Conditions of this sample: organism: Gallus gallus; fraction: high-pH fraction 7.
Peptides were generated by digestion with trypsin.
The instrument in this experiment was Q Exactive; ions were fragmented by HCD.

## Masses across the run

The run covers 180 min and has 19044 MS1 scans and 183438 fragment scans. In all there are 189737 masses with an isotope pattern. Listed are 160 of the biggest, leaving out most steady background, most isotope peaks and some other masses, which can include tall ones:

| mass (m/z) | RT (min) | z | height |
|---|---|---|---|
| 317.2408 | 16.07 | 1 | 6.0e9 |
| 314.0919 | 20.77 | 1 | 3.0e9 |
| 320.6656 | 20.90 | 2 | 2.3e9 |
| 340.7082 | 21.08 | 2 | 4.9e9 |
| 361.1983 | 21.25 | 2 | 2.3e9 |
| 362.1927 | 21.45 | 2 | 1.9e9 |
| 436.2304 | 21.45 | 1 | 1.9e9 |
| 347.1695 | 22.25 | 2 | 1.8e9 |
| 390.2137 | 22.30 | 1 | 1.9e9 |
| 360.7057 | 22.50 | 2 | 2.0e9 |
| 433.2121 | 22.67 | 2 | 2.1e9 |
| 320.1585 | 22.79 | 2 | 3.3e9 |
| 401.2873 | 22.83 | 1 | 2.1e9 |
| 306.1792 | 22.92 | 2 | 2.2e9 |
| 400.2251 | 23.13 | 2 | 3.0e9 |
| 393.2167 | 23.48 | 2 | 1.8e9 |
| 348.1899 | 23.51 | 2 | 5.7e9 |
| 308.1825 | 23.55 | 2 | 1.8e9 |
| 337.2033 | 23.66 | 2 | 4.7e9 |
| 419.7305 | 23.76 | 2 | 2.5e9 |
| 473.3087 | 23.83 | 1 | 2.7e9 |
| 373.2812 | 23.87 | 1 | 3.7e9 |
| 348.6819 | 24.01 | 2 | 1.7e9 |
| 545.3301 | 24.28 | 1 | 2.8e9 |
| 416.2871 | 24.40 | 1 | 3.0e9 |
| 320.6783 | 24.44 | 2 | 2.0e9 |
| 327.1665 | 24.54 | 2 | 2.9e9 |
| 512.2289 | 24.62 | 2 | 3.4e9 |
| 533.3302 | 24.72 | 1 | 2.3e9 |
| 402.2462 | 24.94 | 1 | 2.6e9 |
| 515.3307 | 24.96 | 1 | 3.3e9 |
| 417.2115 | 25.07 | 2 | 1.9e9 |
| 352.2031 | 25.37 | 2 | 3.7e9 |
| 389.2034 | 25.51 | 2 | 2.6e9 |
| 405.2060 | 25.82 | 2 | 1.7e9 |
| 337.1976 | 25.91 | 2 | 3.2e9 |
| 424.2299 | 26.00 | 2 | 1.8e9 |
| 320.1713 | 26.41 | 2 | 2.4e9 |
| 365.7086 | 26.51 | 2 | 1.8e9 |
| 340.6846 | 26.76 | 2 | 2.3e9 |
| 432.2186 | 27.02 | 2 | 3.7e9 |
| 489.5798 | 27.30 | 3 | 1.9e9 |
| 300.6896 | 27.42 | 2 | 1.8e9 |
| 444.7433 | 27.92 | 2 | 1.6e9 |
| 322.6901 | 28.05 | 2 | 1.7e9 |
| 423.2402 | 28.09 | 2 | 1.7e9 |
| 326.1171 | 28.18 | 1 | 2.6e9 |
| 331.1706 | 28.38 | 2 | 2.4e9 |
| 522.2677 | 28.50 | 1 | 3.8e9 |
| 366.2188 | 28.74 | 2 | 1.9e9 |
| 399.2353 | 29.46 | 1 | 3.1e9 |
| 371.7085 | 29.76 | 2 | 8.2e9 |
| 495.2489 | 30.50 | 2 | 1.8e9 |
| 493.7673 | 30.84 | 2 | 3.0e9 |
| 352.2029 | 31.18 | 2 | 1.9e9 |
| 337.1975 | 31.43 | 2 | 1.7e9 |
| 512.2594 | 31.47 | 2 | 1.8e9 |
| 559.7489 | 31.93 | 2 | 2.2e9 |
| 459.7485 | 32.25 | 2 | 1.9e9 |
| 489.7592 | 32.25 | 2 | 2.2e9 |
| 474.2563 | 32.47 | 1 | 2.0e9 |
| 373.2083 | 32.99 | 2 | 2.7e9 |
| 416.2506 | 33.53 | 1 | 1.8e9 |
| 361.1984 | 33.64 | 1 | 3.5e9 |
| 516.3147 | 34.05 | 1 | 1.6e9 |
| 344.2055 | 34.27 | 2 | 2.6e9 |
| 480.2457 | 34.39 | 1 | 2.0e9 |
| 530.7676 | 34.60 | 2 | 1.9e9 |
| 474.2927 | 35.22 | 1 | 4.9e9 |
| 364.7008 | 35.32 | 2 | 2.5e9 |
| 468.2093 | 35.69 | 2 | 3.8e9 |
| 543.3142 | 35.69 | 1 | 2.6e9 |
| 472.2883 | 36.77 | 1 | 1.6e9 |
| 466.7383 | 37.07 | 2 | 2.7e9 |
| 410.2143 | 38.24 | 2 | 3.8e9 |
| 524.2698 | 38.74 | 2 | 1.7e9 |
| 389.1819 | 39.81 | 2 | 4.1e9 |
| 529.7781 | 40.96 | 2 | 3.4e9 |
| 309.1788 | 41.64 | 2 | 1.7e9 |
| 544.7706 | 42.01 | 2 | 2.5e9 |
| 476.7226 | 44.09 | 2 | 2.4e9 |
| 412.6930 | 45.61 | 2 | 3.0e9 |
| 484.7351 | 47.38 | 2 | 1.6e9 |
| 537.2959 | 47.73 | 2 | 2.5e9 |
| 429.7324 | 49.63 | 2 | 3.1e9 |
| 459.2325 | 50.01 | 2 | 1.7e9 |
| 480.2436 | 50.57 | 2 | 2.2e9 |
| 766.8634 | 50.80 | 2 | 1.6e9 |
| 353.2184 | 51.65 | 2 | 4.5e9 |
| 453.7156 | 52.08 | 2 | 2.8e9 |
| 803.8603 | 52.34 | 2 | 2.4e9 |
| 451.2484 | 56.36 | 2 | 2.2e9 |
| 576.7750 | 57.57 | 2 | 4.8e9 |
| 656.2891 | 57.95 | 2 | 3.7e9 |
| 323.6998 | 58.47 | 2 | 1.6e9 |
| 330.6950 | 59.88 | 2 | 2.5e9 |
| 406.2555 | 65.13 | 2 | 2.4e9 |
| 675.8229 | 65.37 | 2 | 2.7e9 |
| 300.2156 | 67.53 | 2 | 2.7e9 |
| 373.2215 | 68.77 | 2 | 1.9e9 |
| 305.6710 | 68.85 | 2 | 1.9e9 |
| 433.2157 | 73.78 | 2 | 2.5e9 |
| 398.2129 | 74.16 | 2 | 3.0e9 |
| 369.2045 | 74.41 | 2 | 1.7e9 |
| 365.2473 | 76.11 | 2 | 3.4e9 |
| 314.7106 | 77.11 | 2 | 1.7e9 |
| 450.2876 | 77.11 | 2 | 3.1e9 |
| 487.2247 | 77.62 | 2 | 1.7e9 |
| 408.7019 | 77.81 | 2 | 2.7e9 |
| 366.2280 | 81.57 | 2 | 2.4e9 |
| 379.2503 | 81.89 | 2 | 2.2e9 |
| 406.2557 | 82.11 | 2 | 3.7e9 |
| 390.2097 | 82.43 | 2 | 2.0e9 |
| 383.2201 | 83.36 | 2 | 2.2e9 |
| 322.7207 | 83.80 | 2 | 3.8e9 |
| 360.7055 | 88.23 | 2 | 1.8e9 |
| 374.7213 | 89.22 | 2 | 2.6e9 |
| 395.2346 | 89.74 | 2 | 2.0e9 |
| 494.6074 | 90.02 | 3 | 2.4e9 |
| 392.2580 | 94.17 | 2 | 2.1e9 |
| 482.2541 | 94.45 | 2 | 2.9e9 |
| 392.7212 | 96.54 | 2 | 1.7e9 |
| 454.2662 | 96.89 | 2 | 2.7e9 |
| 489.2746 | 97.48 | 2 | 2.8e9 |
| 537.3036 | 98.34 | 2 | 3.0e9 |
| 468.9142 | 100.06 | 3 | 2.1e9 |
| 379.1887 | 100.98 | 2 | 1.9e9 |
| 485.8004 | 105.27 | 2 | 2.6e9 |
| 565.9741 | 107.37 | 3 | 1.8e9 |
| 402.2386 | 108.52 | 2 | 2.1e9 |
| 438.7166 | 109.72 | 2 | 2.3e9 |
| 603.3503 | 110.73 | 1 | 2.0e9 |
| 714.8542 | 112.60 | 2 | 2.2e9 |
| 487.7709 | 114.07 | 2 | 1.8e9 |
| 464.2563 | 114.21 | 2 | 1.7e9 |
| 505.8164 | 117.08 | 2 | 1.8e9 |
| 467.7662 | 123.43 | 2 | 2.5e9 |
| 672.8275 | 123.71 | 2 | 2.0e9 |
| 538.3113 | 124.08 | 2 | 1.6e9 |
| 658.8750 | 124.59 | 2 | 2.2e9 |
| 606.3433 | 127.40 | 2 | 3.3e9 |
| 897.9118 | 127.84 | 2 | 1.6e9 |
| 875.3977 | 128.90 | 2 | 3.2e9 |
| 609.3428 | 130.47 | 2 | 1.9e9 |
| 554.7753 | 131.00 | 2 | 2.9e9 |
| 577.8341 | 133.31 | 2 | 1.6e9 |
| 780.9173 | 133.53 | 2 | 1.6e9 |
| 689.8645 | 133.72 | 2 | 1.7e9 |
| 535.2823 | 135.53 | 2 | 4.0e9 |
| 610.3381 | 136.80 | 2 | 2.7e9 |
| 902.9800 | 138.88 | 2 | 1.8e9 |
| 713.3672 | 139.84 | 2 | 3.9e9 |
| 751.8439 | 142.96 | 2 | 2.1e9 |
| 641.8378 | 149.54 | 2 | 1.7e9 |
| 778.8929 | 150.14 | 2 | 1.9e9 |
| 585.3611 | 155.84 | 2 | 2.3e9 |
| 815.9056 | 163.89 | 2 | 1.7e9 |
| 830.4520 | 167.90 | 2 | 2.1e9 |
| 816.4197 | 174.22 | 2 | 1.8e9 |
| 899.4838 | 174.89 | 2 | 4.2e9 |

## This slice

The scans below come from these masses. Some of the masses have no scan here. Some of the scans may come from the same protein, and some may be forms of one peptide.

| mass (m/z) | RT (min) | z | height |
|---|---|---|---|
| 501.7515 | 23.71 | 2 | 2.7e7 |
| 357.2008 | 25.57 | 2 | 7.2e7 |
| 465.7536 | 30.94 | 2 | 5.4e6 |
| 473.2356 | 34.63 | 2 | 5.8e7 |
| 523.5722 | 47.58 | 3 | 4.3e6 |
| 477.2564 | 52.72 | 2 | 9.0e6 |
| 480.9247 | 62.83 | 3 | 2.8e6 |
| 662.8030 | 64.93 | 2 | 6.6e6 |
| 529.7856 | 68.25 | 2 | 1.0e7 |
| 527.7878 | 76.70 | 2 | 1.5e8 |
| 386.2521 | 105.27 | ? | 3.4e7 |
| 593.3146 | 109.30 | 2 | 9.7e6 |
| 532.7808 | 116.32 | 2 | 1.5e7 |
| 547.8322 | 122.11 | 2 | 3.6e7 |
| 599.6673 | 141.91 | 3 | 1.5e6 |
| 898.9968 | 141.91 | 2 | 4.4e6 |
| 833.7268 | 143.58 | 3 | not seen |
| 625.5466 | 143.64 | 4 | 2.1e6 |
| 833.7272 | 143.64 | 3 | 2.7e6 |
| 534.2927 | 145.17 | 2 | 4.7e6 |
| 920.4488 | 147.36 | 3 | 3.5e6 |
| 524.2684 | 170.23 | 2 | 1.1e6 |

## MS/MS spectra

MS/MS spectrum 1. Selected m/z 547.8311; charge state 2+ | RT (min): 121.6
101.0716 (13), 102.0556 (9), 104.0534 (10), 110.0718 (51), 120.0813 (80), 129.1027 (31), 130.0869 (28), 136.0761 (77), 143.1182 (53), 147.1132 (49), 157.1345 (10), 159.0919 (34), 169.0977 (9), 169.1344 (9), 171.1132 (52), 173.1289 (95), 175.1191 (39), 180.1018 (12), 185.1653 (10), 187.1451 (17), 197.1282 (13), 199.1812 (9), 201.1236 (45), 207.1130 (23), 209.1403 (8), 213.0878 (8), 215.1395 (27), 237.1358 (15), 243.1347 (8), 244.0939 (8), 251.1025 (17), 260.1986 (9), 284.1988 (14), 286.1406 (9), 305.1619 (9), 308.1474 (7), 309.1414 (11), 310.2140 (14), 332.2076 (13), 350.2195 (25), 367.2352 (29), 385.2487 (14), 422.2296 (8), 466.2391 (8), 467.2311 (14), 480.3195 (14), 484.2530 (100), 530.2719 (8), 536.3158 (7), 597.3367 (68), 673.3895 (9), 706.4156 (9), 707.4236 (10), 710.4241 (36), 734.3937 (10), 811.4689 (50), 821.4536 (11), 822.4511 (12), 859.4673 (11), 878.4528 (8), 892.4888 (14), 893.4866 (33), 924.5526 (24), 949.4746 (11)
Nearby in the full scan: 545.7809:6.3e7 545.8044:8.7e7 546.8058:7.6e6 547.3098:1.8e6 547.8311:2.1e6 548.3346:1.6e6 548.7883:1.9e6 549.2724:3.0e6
Explained peaks:
* 175.1191 = y1
* 484.2530 = y4
* 597.3367 = y5
* 710.4241 = y6
* 811.4689 = y7
* 924.5526 = y8
* 171.1132 = b2
* 284.1988 = b3
* 385.2487 = b4
* 466.2391 = y4-H2O
* 467.2311 = y4-NH3
* 367.2352 = b4-H2O
* 480.3195 = b5-H2O
* 143.1182 = a2
Call: AVLTILPPDR (near certain, 99%)
From: Signal-induced proliferation-associated 1 (A0A8V0X346)

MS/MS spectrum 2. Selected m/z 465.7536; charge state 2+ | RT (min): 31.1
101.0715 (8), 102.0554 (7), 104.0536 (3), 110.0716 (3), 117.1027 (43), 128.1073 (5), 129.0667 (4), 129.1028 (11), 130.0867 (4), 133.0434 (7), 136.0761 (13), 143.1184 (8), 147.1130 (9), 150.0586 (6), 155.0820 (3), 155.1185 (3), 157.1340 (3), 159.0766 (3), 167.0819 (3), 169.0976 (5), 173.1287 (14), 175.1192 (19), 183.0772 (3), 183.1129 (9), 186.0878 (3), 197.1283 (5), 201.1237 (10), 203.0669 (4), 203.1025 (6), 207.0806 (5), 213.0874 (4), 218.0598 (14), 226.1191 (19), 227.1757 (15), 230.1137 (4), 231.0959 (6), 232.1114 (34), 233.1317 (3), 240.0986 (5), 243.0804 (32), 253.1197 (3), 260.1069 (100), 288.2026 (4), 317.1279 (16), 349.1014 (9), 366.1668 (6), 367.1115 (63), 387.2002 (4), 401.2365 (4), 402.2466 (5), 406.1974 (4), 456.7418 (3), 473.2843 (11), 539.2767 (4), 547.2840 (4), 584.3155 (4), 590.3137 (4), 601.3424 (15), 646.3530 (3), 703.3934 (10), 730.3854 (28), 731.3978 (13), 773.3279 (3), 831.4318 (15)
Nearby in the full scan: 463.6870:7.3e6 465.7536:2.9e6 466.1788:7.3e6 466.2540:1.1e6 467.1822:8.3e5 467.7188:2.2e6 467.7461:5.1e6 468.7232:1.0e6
Explained peaks:
* 175.1192 = y1
* 288.2026 = y2
* 402.2466 = y3
* 473.2843 = y4
* 601.3424 = y5
* 730.3854 = y6
* 831.4318 = y7
* 201.1237 = b2
* 584.3155 = y5-NH3
* 183.1129 = b2-H2O
* 173.1287 = a2
* 101.0715 = imm. Q
* 102.0554 = imm. E
Call: VTEQANIR (near certain, 99%)
From: Guanine nucleotide exchange factor subunit RIC1 (RIC1, E1BZU6)

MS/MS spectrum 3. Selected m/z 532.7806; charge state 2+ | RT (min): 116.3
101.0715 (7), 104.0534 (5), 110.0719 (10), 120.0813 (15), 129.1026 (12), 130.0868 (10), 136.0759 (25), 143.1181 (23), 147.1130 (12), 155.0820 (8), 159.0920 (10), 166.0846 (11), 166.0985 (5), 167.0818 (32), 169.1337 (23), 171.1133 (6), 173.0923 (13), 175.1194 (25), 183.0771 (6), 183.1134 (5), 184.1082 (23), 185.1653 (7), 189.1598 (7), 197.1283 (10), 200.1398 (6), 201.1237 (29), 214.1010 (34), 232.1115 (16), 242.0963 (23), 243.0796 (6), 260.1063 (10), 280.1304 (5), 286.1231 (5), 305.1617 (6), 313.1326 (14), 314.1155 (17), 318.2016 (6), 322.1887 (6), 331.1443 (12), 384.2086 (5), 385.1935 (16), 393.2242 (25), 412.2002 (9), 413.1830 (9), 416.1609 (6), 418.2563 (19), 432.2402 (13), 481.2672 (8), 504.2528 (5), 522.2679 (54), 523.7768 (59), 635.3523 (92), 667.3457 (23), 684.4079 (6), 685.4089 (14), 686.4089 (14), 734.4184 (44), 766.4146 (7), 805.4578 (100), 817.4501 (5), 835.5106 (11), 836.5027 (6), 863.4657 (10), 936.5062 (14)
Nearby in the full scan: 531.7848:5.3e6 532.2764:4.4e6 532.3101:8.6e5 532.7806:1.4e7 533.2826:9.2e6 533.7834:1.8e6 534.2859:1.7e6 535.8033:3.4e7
Explained peaks:
* 175.1194 = y1
* 322.1887 = y2
* 393.2242 = y3
* 522.2679 = y4
* 635.3523 = y5
* 734.4184 = y6
* 805.4578 = y7
* 936.5062 = y8
* 260.1063 = b2
* 331.1443 = b3
* 305.1617 = y2-NH3
* 504.2528 = y4-H2O
* 242.0963 = b2-H2O
* 243.0796 = b2-NH3
* 313.1326 = b3-H2O
* 314.1155 = b3-NH3
* 412.2002 = b4-H2O
* 413.1830 = b4-NH3
* 101.0715 = a1
* 232.1115 = a2
* 523.7768 = p-H2O 2+
* 143.1181 = internal-AV-CO
* 171.1133 = internal-AV
* 104.0534 = imm. M
* 120.0813 = imm. F
Call: QMAVIEAFR (near certain, 99%)
From: alpha-1,2-Mannosidase (MAN1B1, A0A8V1ABV1)

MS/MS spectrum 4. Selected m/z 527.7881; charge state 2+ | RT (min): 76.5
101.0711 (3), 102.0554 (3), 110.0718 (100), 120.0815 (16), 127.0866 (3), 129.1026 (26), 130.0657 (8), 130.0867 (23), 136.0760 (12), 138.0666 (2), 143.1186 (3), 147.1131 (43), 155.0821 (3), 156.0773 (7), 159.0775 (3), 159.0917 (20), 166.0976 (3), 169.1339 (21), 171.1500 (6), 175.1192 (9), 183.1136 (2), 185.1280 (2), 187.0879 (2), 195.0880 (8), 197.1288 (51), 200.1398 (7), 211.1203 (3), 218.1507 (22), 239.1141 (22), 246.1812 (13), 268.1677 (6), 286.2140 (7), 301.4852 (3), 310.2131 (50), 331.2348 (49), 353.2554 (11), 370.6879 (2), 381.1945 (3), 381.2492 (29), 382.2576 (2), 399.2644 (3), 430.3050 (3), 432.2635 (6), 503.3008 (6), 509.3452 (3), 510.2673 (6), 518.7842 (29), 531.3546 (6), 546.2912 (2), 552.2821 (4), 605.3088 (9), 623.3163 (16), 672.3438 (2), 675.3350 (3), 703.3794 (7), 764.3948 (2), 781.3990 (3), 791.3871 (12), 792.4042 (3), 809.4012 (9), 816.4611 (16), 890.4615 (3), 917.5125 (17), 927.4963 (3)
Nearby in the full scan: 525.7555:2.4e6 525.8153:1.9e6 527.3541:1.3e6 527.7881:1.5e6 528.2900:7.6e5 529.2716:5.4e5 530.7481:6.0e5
Explained peaks:
* 147.1131 = y1
* 246.1812 = y2
* 432.2635 = y3
* 503.3008 = y4
* 703.3794 = y6
* 816.4611 = y7
* 917.5125 = y8
* 239.1141 = b2
* 552.2821 = b5
* 623.3163 = b6
* 809.4012 = b7
* 129.1026 = y1-H2O
* 130.0867 = y1-NH3
* 605.3088 = b6-H2O
* 791.3871 = b7-H2O
* 890.4615 = b8-H2O
* 211.1203 = a2
* 781.3990 = a7
* 518.7842 = p-H2O 2+
* 185.1280 = internal-LA
* 102.0554 = imm. E
* 110.0718 = imm. H
* 159.0917 = imm. W
Call: HTLAEAWVK (near certain, 99%)
From: 60S ribosomal export protein NMD3 (NMD3, E1BTL9)

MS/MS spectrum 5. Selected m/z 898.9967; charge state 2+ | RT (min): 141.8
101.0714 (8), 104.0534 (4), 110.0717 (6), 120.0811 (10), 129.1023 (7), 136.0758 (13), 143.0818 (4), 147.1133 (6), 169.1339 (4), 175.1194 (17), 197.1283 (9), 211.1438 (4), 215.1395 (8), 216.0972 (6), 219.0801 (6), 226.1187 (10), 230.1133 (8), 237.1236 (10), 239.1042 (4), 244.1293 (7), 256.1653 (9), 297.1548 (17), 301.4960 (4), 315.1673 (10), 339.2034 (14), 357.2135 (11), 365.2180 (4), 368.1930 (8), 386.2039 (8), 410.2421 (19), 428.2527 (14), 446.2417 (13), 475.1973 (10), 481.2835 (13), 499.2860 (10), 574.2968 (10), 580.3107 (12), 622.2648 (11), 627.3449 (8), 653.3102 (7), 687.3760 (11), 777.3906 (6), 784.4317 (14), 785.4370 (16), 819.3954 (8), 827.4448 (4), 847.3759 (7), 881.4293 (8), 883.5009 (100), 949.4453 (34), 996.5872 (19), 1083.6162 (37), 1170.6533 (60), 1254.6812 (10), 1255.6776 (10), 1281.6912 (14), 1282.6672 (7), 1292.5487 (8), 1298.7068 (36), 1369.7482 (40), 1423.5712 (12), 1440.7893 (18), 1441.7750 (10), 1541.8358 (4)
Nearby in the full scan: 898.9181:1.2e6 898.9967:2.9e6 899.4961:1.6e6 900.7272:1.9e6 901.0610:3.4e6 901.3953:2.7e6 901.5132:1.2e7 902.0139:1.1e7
Explained peaks:
* 175.1194 = y1
* 446.2417 = y4
* 574.2968 = y5
* 687.3760 = y6
* 883.5009 = y8
* 996.5872 = y9
* 1083.6162 = y10
* 1170.6533 = y11
* 1298.7068 = y12
* 1369.7482 = y13
* 1440.7893 = y14
* 1541.8358 = y15
* 143.0818 = b2
* 256.1653 = b3
* 357.2135 = b4
* 428.2527 = b5
* 499.2860 = b6
* 627.3449 = b7
* 1281.6912 = y12-NH3
* 339.2034 = b4-H2O
* 410.2421 = b5-H2O
* 481.2835 = b6-H2O
* 169.1339 = internal-PV-CO
* 197.1283 = internal-PV
* 211.1438 = internal-LP
* 215.1395 = internal-LT
* 216.0972 = internal-QS
* 226.1187 = internal-TAA-H2O
* 244.1293 = internal-TAA
* 101.0714 = imm. Q
Call: AALTAAQSSLPVLQGVDR (near certain, 99%)
From: BTB/POZ domain zinc finger transcription factor (PATZ1, A0A1D5PMX5)

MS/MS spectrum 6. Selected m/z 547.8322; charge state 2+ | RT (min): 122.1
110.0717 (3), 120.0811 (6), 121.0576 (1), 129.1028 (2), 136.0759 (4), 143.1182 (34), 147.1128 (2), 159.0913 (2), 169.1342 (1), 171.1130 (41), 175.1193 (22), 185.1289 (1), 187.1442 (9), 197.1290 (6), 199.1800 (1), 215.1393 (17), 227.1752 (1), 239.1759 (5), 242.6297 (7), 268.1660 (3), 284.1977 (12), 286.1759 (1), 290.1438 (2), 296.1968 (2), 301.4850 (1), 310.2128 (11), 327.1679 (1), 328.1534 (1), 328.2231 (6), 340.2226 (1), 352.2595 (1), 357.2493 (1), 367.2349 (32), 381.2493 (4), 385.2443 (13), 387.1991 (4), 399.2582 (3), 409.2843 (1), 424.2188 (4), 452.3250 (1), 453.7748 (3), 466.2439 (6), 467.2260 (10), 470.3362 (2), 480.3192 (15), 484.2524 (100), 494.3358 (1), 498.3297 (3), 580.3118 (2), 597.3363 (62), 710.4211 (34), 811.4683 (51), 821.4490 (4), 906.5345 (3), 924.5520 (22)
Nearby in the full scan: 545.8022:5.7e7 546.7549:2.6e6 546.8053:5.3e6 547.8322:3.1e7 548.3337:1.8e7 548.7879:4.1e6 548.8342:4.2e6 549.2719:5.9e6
The same precursor as scan 1. Shared peaks include scan 1's b3, b4, y1, y4, y5, y6, y7 and y8.
Explained peaks:
* 175.1193 = y1
* 290.1438 = y2
* 387.1991 = y3
* 484.2524 = y4
* 597.3363 = y5
* 710.4211 = y6
* 811.4683 = y7
* 924.5520 = y8
* 171.1130 = b2
* 284.1977 = b3
* 385.2443 = b4
* 498.3297 = b5
* 466.2439 = y4-H2O
* 467.2260 = y4-NH3
* 580.3118 = y5-NH3
* 906.5345 = y8-H2O
* 453.7748 = y8-H2O 2+
* 367.2349 = b4-H2O
* 480.3192 = b5-H2O
* 143.1182 = a2
* 357.2493 = a4
* 470.3362 = a5
* 187.1442 = internal-LT-CO
* 197.1290 = internal-LT-H2O
* 199.1800 = internal-IL-CO
* 215.1393 = internal-LT
* 227.1752 = internal-IL
* 310.2128 = internal-LTI-H2O
* 328.2231 = internal-LTI
Call: AVLTILPPDR (near certain, 99%)
From: Signal-induced proliferation-associated 1 (A0A8V0X346)

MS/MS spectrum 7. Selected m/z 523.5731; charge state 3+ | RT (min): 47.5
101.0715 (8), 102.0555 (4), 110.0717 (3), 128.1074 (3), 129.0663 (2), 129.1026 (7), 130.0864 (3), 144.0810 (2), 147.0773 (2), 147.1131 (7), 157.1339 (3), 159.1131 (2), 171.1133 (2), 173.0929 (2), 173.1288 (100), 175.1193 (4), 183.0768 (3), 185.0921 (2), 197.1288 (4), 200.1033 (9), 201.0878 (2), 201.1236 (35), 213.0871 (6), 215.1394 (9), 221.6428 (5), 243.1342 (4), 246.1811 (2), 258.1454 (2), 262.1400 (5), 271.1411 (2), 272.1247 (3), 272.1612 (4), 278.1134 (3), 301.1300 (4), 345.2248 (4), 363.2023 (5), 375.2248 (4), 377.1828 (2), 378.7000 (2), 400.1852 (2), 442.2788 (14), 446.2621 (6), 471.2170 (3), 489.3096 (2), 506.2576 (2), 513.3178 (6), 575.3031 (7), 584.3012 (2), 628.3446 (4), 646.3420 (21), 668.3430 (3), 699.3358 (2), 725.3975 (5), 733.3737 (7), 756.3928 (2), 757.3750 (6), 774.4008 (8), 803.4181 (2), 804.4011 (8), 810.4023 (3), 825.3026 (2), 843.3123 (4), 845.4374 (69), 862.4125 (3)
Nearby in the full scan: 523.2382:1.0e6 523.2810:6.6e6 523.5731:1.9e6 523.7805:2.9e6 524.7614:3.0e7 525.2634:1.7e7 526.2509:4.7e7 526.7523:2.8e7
Explained peaks:
* 175.1193 = y1
* 345.2248 = y3
* 442.2788 = y4
* 221.6428 = y4 2+
* 513.3178 = y5
* 628.3446 = y6
* 725.3975 = y7
* 363.2023 = y7 2+
* 843.3123 = b8
* 825.3026 = b8-H2O
* 147.0773 = a2
* 102.0555 = imm. E
* 110.0717 = imm. H
Call: SSDEHGTEPDAPGLR selected as M+1 (very likely, 90%)
From: alpha-1,2-Mannosidase (MAN1B1, A0A8V1ABV1)

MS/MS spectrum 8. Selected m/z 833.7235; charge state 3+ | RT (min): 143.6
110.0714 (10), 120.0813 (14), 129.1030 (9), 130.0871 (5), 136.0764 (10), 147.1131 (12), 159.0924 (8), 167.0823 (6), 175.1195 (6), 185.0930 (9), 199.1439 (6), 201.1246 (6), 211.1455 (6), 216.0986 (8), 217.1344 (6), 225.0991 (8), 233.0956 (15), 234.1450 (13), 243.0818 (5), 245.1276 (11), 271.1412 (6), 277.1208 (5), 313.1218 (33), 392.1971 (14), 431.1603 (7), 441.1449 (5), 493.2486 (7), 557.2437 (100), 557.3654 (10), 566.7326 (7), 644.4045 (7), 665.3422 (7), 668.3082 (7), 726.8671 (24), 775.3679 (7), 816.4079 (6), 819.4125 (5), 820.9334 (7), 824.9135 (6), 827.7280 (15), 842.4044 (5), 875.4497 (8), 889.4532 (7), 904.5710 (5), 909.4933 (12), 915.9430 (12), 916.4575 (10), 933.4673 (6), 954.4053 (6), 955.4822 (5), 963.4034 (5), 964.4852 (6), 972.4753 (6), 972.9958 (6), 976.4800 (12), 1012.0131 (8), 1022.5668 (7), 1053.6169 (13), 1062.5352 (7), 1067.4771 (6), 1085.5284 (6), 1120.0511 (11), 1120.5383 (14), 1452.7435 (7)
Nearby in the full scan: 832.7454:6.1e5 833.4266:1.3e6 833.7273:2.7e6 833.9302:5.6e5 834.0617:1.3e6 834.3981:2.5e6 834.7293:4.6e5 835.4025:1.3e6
Explained peaks:
* 147.1131 = y1
* 234.1450 = y2
* 557.3654 = y5
* 644.4045 = y6
* 820.9334 = y15 2+
* 889.4532 = y16 2+
* 976.4800 = y18 2+
* 1012.0131 = y19 2+
* 1062.5352 = y20 2+
* 1120.0511 = y21 2+
* 129.1030 = y1-H2O
* 130.0871 = y1-NH3
* 243.0818 = b2-H2O
* 566.7326 = b11-H2O 2+
* 963.4034 = b18-NH3 2+
* 233.0956 = a2
* 827.7280 = p-H2O 3+
* 110.0714 = imm. H
* 120.0813 = imm. F
Call: EMDTASSHGPHMQDAFLSPLLSK (very likely, 90%)
From: Guanine nucleotide exchange factor subunit RIC1 (RIC1, E1BZU6)

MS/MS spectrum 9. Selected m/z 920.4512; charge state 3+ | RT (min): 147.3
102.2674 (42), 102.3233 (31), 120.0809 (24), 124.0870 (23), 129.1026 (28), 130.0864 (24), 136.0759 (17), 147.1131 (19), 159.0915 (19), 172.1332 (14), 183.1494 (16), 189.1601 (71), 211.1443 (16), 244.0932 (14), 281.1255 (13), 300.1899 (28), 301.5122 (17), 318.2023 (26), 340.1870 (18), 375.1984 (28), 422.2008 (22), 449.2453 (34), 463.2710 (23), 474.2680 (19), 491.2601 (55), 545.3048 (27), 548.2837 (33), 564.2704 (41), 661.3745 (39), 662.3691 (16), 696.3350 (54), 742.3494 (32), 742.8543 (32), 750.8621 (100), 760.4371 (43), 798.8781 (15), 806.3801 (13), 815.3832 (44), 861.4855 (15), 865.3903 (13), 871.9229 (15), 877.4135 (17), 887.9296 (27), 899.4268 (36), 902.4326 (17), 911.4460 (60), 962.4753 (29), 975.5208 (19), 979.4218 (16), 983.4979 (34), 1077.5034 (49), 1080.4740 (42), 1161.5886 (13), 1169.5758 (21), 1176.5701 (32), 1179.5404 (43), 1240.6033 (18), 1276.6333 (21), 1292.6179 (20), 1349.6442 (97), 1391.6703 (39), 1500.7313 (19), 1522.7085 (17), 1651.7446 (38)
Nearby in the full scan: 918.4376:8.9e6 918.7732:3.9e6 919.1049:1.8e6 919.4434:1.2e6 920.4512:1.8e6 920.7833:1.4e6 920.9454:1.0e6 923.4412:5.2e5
Explained peaks:
* 147.1131 = y1
* 375.1984 = y3
* 474.2680 = y4
* 545.3048 = y5
* 962.4753 = y9
* 1077.5034 = y10
* 1176.5701 = y11
* 983.4979 = b9
* 1169.5758 = b10
* 1240.6033 = b11
* 742.3494 = b13 2+
* 129.1026 = y1-H2O
* 130.0864 = y1-NH3
* 750.8621 = y14-H2O 2+
* 120.0809 = imm. F
* 159.0915 = imm. W
* 742.8543 = b13 2+ iso1
Call: FTAEQLHGVWAQDVVDGTC[Carbamidomethyl]VAVNNK selected as M+1 (very likely, 90%)
From: Guanine nucleotide exchange factor subunit RIC1 (RIC1, E1BZU6)

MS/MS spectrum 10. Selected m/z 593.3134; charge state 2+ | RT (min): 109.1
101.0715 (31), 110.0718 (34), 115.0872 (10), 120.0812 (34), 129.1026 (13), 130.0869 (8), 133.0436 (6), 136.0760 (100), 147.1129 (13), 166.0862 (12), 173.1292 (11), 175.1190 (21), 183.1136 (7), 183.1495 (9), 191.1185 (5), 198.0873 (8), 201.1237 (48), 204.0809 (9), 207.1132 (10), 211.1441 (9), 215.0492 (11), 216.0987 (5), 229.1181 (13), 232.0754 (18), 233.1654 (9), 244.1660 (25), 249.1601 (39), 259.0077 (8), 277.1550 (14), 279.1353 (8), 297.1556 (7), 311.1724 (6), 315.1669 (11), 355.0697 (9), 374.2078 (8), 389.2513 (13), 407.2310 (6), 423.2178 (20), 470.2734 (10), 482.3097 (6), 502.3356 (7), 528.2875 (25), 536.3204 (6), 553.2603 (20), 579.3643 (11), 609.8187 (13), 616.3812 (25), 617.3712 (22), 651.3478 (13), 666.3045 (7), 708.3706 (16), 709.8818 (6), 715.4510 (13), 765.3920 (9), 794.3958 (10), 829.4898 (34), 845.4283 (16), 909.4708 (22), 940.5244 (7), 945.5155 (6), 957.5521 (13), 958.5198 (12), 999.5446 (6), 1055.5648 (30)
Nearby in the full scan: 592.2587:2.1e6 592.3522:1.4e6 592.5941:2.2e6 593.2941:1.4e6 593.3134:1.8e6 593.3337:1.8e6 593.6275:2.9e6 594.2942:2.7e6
Explained peaks:
* 147.1129 = y1
* 244.1660 = y2
* 407.2310 = y3
* 617.3712 = y5
* 909.4708 = y7
* 277.1550 = b2
* 666.3045 = b5
* 129.1026 = y1-H2O
* 130.0869 = y1-NH3
* 249.1601 = a2
* 374.2078 = internal-PLY
* 136.0760 = imm. Y
Call: YLYEPLYPK (near certain, 99%)
From: Guanine nucleotide exchange factor subunit RIC1 (RIC1, E1BZU6)
Probably co-isolated: DLQNVNITLR, 2+, precursor 593.33. Ions: y1 175.1190, b2 229.1181, y3 389.2513, y4 502.3356, y5 616.3812, y6 715.4510, y7 829.4898, y8 957.5521

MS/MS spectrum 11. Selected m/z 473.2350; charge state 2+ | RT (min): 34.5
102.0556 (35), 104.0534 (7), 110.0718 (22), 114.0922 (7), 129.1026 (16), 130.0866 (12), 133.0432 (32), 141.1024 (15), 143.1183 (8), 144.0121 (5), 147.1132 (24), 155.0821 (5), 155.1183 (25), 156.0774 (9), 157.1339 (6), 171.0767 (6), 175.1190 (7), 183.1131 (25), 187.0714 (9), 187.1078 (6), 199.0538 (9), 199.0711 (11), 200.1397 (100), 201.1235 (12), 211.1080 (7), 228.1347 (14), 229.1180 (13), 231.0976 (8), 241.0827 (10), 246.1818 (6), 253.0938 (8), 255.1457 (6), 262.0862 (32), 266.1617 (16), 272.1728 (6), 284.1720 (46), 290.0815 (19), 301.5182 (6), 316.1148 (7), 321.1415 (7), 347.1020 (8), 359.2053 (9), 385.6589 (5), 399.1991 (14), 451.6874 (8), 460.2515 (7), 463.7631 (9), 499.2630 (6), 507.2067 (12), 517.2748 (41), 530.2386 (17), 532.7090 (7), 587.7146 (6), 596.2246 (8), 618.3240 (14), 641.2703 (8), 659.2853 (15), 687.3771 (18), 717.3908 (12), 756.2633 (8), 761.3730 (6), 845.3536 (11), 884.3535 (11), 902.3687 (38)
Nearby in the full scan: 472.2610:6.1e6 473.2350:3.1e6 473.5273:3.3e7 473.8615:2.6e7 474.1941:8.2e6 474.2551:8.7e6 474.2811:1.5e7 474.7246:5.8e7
Explained peaks:
* 175.1190 = y1
* 272.1728 = y2
* 359.2053 = y3
* 460.2515 = y4
* 517.2748 = y5
* 687.3771 = y7
* 316.1148 = b3
* 255.1457 = y2-NH3
* 499.2630 = y5-H2O
* 241.0827 = b2-H2O
* 102.0556 = a1
* 231.0976 = a2
Call: EEGLGTSPR (near certain, 99%)
From: Signal-induced proliferation-associated 1 (A0A8V0X346)

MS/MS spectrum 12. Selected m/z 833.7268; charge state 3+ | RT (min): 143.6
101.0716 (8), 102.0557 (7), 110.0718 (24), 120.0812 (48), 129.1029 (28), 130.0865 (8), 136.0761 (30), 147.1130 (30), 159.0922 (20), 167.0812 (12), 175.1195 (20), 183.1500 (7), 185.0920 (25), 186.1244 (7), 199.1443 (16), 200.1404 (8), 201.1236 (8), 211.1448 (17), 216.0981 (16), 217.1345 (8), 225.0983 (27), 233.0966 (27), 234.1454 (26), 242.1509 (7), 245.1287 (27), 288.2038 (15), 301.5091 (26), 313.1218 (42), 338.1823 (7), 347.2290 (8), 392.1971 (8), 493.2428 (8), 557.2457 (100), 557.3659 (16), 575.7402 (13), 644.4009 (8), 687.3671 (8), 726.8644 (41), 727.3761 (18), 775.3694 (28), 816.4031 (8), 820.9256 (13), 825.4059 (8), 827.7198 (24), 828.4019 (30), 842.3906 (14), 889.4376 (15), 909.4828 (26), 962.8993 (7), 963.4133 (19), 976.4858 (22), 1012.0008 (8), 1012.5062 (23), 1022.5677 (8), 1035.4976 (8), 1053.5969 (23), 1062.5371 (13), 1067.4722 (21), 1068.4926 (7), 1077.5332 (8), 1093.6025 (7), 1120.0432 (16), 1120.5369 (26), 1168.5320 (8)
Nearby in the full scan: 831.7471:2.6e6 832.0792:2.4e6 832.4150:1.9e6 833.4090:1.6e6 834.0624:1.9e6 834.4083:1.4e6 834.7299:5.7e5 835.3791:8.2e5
The same precursor as scan 8 and at about the same time. The peaks in common include that scan's y2, y5, y6, y15 2+, y18 2+, y19 2+, y20 2+ and y21 2+.
Explained peaks:
* 147.1130 = y1
* 234.1454 = y2
* 347.2290 = y3
* 557.3659 = y5
* 644.4009 = y6
* 820.9256 = y15 2+
* 976.4858 = y18 2+
* 1012.0008 = y19 2+
* 1062.5371 = y20 2+
* 1120.0432 = y21 2+
* 575.7402 = b11 2+
* 129.1029 = y1-H2O
* 130.0865 = y1-NH3
* 962.8993 = b18-H2O 2+
* 1168.5320 = b22-NH3 2+
* 102.0557 = a1
* 233.0966 = a2
* 827.7198 = p-H2O 3+
* 101.0716 = imm. Q
* 110.0718 = imm. H
* 120.0812 = imm. F
* 1120.5369 = y21 2+ iso1
Call: EMDTASSHGPHMQDAFLSPLLSK (near certain, 99%)
From: Guanine nucleotide exchange factor subunit RIC1 (RIC1, E1BZU6)

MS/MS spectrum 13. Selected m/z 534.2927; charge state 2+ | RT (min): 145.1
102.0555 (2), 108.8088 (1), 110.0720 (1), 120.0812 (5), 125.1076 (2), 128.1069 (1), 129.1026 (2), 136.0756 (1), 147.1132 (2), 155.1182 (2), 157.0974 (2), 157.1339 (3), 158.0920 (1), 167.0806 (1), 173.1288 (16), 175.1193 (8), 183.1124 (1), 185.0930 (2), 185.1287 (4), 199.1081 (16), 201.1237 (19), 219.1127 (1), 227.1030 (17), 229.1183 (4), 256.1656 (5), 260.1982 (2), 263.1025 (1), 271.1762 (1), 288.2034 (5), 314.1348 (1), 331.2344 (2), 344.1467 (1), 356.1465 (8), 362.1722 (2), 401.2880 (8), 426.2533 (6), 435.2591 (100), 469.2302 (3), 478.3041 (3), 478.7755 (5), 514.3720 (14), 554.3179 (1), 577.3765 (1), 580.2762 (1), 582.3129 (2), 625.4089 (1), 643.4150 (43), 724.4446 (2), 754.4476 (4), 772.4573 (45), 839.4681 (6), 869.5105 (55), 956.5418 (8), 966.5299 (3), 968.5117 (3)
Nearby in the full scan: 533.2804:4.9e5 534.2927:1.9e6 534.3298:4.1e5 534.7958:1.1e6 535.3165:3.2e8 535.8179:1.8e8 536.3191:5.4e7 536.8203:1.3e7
Explained peaks:
* 147.1132 = y1
* 260.1982 = y2
* 331.2344 = y3
* 478.3041 = y4
* 577.3765 = y5
* 724.4446 = y6
* 839.4681 = y7
* 968.5117 = y8
* 229.1183 = b2
* 344.1467 = b3
* 129.1026 = y1-H2O
* 201.1237 = a2
* 102.0555 = imm. E
* 120.0812 = imm. F
Call: VEDFVFALK (very likely, 90%)
From: Guanine nucleotide exchange factor subunit RIC1 (RIC1, E1BZU6)

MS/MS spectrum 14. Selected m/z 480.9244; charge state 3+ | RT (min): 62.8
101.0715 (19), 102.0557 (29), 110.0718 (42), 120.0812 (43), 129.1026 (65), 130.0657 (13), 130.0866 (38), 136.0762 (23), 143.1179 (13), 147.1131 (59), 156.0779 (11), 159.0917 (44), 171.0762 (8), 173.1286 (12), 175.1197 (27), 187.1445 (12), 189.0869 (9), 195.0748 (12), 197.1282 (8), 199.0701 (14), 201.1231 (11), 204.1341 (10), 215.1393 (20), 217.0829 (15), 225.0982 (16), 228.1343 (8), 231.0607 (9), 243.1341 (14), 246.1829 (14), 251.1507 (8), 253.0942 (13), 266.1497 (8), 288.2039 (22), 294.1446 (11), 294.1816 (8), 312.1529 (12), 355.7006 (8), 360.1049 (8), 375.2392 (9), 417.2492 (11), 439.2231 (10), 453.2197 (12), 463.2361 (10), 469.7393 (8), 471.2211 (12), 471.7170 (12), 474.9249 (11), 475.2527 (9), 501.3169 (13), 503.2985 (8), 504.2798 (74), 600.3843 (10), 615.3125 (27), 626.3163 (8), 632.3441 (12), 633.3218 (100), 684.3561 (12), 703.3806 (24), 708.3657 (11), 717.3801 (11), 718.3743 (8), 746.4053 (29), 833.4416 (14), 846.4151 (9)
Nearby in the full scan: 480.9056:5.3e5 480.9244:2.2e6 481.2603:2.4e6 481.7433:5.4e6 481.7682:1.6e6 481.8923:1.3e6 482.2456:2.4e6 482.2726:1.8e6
Explained peaks:
* 147.1131 = y1
* 246.1829 = y2
* 503.2985 = y4
* 632.3441 = y5
* 703.3806 = y6
* 469.7393 = b8 2+
* 129.1026 = y1-H2O
* 130.0866 = y1-NH3
* 615.3125 = y5-NH3
* 474.9249 = p-H2O 3+
* 475.2527 = p-NH3 3+
* 102.0557 = imm. E
* 110.0718 = imm. H
* 159.0917 = imm. W
Call: SNK[Carbamidomethyl]HTLAEAWVK (long shot, 25%) or SNKH[Carbamidomethyl]TLAEAWVK (long shot, 15%)
Too few site-determining ions to place the modification firmly.
From: 60S ribosomal export protein NMD3 (NMD3, E1BTL9), if the peptide is right

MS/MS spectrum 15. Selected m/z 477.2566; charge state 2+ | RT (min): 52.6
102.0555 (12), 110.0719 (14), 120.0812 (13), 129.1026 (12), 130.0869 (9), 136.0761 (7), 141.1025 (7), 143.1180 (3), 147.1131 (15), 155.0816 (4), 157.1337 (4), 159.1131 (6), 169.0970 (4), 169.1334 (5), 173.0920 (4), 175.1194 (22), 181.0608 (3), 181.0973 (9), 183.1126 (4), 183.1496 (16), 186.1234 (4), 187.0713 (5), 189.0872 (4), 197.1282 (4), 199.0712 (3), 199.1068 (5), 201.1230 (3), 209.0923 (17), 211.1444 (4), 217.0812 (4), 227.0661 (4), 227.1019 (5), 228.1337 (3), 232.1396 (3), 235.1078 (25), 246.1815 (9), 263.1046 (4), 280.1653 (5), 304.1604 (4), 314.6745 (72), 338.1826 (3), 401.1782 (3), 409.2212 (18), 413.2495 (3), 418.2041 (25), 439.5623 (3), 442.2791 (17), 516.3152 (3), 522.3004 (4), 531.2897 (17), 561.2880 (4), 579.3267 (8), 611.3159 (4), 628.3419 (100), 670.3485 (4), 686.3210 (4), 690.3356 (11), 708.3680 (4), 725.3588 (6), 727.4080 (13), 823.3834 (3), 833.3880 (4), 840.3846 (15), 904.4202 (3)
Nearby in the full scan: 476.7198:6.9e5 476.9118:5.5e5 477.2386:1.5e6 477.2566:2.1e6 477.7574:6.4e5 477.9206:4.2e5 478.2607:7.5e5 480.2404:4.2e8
Explained peaks:
* 175.1194 = y1
* 304.1604 = y2
* 418.2041 = y3
* 531.2897 = y4
* 628.3419 = y5
* 314.6745 = y5 2+
* 727.4080 = y6
* 227.1019 = b2
* 401.1782 = y3-NH3
* 611.3159 = y5-NH3
* 209.0923 = b2-H2O
* 102.0555 = a1
* 199.1068 = a2
* 169.1334 = internal-PV-CO
* 183.1496 = internal-PI-CO
* 197.1282 = internal-PV
* 211.1444 = internal-PI
* 228.1337 = internal-IN
Call: EPVPINER (near certain, 99%)
From: alpha-1,2-Mannosidase (MAN1B1, A0A8V1ABV1)

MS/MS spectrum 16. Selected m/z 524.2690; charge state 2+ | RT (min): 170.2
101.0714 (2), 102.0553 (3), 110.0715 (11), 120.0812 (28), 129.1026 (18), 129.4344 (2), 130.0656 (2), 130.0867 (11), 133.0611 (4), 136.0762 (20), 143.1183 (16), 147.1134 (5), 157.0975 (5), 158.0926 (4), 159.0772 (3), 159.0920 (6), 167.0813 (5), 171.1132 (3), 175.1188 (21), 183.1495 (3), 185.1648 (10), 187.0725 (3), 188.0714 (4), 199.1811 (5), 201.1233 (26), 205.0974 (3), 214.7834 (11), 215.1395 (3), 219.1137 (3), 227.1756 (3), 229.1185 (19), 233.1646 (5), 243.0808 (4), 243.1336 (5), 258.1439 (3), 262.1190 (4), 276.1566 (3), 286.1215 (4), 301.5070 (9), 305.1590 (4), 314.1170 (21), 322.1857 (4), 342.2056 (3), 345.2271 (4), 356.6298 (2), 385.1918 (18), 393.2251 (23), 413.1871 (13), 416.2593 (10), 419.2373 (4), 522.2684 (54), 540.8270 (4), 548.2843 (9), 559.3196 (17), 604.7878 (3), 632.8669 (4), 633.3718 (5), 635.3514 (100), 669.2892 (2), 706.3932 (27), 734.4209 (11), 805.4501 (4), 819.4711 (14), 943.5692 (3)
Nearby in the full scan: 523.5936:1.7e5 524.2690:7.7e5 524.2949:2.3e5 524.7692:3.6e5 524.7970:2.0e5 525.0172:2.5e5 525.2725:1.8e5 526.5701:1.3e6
Relative to scan 3, the neutral mass is about 17.02 Da lighter. The peaks in common include scan 3's y1, y2, y3, y4, y5, y6 and y7. Shifted by that mass: scan 3's b2 to 243.0808, b3 to 314.1170.
Explained peaks:
* 175.1188 = y1
* 322.1857 = y2
* 393.2251 = y3
* 522.2684 = y4
* 635.3514 = y5
* 734.4209 = y6
* 805.4501 = y7
* 243.0808 = b2
* 314.1170 = b3
* 413.1871 = b4
* 158.0926 = y1-NH3
* 305.1590 = y2-NH3
* 286.1215 = a3
* 385.1918 = a4
* 143.1183 = internal-AV-CO
* 171.1132 = internal-AV
* 215.1395 = internal-IE-CO
* 219.1137 = internal-AF
* 243.1336 = internal-IE
* 342.2056 = internal-VIE
* 101.0714 = imm. Q
* 102.0553 = imm. E
* 120.0812 = imm. F
Call: [Gln->pyro-Glu]-QMAVIEAFR (near certain, 99%)
From: alpha-1,2-Mannosidase (MAN1B1, A0A8V1ABV1)

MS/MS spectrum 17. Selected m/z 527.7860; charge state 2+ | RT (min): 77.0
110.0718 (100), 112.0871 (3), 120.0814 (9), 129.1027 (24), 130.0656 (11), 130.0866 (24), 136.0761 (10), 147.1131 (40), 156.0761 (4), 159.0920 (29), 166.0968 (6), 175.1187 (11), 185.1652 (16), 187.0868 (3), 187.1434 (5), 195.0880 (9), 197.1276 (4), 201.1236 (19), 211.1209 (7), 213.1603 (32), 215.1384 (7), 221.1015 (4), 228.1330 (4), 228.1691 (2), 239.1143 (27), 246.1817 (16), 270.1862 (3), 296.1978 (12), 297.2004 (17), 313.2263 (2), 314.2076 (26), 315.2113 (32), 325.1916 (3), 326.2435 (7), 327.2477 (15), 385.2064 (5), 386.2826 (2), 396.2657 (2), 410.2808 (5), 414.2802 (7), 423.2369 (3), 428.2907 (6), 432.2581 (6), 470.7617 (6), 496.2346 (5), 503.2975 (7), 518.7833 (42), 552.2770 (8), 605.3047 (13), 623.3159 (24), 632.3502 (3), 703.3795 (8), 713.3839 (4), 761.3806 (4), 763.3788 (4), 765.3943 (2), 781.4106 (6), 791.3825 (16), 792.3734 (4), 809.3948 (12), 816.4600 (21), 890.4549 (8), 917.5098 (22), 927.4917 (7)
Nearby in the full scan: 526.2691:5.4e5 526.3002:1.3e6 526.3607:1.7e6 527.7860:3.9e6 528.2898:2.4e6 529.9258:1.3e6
The same precursor as scan 4. Shared peaks include that scan's b7, y1, y2, y3, y4, y6, y7 and y8.
Explained peaks:
* 147.1131 = y1
* 246.1817 = y2
* 432.2581 = y3
* 503.2975 = y4
* 703.3795 = y6
* 816.4600 = y7
* 917.5098 = y8
* 239.1143 = b2
* 423.2369 = b4
* 552.2770 = b5
* 623.3159 = b6
* 809.3948 = b7
* 129.1027 = y1-H2O
* 130.0866 = y1-NH3
* 228.1691 = y2-H2O
* 221.1015 = b2-H2O
* 605.3047 = b6-H2O
* 791.3825 = b7-H2O
* 890.4549 = b8-H2O
* 211.1209 = a2
* 518.7833 = p-H2O 2+
* 187.1434 = internal-TL-CO
* 197.1276 = internal-TL-H2O
* 215.1384 = internal-TL
* 385.2064 = internal-LAEA
* 110.0718 = imm. H
* 159.0920 = imm. W
Call: HTLAEAWVK (near certain, 99%)
From: 60S ribosomal export protein NMD3 (NMD3, E1BTL9)

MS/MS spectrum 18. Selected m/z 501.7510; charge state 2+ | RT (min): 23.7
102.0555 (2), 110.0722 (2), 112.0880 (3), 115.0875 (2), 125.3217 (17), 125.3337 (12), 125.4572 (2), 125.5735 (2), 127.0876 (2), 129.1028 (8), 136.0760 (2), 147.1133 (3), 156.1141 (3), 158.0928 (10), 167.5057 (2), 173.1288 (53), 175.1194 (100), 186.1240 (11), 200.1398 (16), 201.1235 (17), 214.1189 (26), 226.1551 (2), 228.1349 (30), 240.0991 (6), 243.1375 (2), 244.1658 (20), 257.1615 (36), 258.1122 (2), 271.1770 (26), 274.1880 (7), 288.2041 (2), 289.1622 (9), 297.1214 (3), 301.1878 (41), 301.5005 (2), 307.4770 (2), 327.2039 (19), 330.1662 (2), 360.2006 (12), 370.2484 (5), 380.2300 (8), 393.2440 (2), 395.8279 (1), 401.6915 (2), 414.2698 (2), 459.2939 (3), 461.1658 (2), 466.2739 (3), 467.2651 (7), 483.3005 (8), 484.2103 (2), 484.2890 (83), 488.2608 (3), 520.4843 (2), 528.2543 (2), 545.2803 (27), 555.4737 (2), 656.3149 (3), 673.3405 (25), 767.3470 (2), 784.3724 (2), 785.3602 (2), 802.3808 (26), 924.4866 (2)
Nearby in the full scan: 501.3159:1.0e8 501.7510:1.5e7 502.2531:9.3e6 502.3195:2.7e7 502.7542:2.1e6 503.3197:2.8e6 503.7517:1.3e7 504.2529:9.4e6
Explained peaks:
* 175.1194 = y1
* 289.1622 = y3
* 360.2006 = y4
* 488.2608 = y5
* 545.2803 = y6
* 673.3405 = y7
* 802.3808 = y8
* 401.6915 = y8 2+
* 201.1235 = b2
* 330.1662 = b3
* 158.0928 = y1-NH3
* 528.2543 = y6-NH3
* 656.3149 = y7-NH3
* 784.3724 = y8-H2O
* 785.3602 = y8-NH3
* 173.1288 = a2
* 102.0555 = imm. E
* 112.0880 = imm. R-NH3
Call: SLEQGQAGGR (near certain, 99%)
From: Signal-induced proliferation-associated 1 (A0A8V0X346)

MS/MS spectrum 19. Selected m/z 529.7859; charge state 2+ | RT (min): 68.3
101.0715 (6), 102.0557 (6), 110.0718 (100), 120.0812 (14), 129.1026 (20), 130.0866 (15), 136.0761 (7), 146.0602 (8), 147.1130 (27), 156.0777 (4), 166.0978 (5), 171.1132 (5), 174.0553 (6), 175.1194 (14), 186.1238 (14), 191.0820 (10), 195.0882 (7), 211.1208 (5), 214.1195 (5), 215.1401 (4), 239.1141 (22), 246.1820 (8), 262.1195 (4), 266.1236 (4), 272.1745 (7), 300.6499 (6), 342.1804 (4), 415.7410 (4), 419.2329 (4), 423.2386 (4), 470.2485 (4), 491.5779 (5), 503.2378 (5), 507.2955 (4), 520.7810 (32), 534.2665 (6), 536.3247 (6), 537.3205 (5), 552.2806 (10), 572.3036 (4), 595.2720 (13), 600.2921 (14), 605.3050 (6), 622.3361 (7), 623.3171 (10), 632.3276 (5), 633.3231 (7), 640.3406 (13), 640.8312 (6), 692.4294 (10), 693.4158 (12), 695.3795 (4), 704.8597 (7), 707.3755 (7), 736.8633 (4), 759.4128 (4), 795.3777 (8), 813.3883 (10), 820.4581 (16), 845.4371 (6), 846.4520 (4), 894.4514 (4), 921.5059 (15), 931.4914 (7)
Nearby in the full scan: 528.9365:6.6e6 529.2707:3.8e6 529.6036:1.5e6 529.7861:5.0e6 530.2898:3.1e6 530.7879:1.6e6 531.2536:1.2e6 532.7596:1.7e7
Relative to scan 4, the neutral mass is about 4.00 Da heavier. The peaks in common include that scan's b2, b5, b6, y1 and y2. Moved by the same mass: scan 4's b7 to 813.3883, y4 to 507.2955, y6 to 707.3755, y7 to 820.4581, y8 to 921.5059.
Explained peaks:
* 147.1130 = y1
* 246.1820 = y2
* 507.2955 = y4
* 707.3755 = y6
* 820.4581 = y7
* 921.5059 = y8
* 239.1141 = b2
* 423.2386 = b4
* 552.2806 = b5
* 623.3171 = b6
* 813.3883 = b7
* 129.1026 = y1-H2O
* 130.0866 = y1-NH3
* 419.2329 = y3-NH3
* 534.2665 = b5-H2O
* 605.3050 = b6-H2O
* 795.3777 = b7-H2O
* 894.4514 = b8-H2O
* 211.1208 = a2
* 520.7810 = p-H2O 2+
* 215.1401 = internal-TL
* 262.1195 = internal-AW[Trp->Kynurenin]
* 102.0557 = imm. E
* 110.0718 = imm. H
Call: HTLAEAW[Trp->Kynurenin]VK (very likely, 90%)
From: 60S ribosomal export protein NMD3 (NMD3, E1BTL9)

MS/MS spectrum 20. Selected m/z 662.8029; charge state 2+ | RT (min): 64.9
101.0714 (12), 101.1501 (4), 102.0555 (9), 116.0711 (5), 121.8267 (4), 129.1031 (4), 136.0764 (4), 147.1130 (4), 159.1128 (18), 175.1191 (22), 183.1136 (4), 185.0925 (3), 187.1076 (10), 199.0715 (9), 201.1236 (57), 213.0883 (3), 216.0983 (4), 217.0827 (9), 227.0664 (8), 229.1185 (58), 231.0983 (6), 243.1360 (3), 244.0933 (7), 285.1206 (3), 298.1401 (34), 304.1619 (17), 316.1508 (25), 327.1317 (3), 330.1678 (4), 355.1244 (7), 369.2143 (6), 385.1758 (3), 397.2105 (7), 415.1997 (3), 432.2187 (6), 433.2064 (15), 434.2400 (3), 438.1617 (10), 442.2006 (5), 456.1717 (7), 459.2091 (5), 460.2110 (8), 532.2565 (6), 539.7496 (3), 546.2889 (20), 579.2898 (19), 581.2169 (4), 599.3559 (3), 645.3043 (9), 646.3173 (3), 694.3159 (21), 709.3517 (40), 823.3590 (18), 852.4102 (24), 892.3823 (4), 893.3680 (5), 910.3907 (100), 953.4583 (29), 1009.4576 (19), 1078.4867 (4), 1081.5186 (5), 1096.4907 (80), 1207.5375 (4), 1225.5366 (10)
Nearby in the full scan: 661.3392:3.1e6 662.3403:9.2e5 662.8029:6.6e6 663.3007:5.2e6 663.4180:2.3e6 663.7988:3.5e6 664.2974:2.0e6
Explained peaks:
* 175.1191 = y1
* 304.1619 = y2
* 432.2187 = y3
* 579.2898 = y4
* 694.3159 = y5
* 823.3590 = y6
* 910.3907 = y7
* 1009.4576 = y8
* 1096.4907 = y9
* 1225.5366 = y10
* 229.1185 = b2
* 316.1508 = b3
* 892.3823 = y7-H2O
* 893.3680 = y7-NH3
* 1078.4867 = y9-H2O
* 539.7496 = y9-H2O 2+
* 298.1401 = b3-H2O
* 397.2105 = b4-H2O
* 201.1236 = a2
* 159.1128 = internal-SV-CO
* 187.1076 = internal-SV
* 199.0715 = internal-ES-H2O
* 217.0827 = internal-ES
* 101.0714 = imm. Q
* 102.0555 = imm. E
Call: VESVSEDFQER (near certain, 99%)
From: Adaptor related protein complex 5 subunit zeta 1 (AP5Z1, A0A8V0ZI01)

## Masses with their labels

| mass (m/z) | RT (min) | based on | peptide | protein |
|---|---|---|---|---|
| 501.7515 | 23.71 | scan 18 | SLEQGQAGGR | Signal-induced proliferation-associated 1 (A0A8V0X346) |
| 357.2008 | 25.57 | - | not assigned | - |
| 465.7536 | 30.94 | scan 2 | VTEQANIR | RIC1 |
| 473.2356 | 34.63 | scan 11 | EEGLGTSPR | Signal-induced proliferation-associated 1 (A0A8V0X346) |
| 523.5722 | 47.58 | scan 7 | SSDEHGTEPDAPGLR selected as M+1 | MAN1B1 |
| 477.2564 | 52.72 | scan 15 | EPVPINER | MAN1B1 |
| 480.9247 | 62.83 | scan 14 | SNK[Carbamidomethyl]HTLAEAWVK (only a guess) | NMD3, if the peptide is right |
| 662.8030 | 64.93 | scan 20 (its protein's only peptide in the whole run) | VESVSEDFQER | AP5Z1 (rests on one peptide) |
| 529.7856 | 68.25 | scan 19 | HTLAEAW[Trp->Kynurenin]VK | NMD3 |
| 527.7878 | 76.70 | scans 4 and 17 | HTLAEAWVK | NMD3 |
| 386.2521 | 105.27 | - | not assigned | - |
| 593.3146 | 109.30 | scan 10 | YLYEPLYPK | RIC1 |
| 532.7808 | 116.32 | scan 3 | QMAVIEAFR | MAN1B1 |
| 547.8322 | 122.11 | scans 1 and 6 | AVLTILPPDR | Signal-induced proliferation-associated 1 (A0A8V0X346) |
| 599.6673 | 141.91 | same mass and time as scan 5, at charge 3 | AALTAAQSSLPVLQGVDR | PATZ1 |
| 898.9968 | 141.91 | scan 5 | AALTAAQSSLPVLQGVDR | PATZ1 |
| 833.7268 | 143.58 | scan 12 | EMDTASSHGPHMQDAFLSPLLSK | RIC1 |
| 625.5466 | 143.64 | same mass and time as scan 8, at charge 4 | EMDTASSHGPHMQDAFLSPLLSK | RIC1 |
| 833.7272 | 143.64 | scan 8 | EMDTASSHGPHMQDAFLSPLLSK | RIC1 |
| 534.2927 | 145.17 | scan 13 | VEDFVFALK | RIC1 |
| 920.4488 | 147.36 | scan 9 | FTAEQLHGVWAQDVVDGTC[Carbamidomethyl]VAVNNK selected as M+1 | RIC1 |
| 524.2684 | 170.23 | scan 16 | [Gln->pyro-Glu]-QMAVIEAFR | MAN1B1 |

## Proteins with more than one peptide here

- Scans 1, 6, 11 and 18: 3 peptides of Signal-induced proliferation-associated 1 (A0A8V0X346). These scans cover residues 37-45, 592-601 and 616-625 of its 678 residues.
- Scans 2, 8, 9, 10, 12 and 13: 5 peptides of Guanine nucleotide exchange factor subunit RIC1 (RIC1, E1BZU6). These scans cover residues 101-109, 235-259, 1100-1108, 1180-1202 and 1363-1370 of its 1419 residues.
- Scans 3, 7, 15 and 16: 3 peptides of alpha-1,2-Mannosidase (MAN1B1, A0A8V1ABV1). These scans cover residues 89-103 and 218-234 of its 675 residues.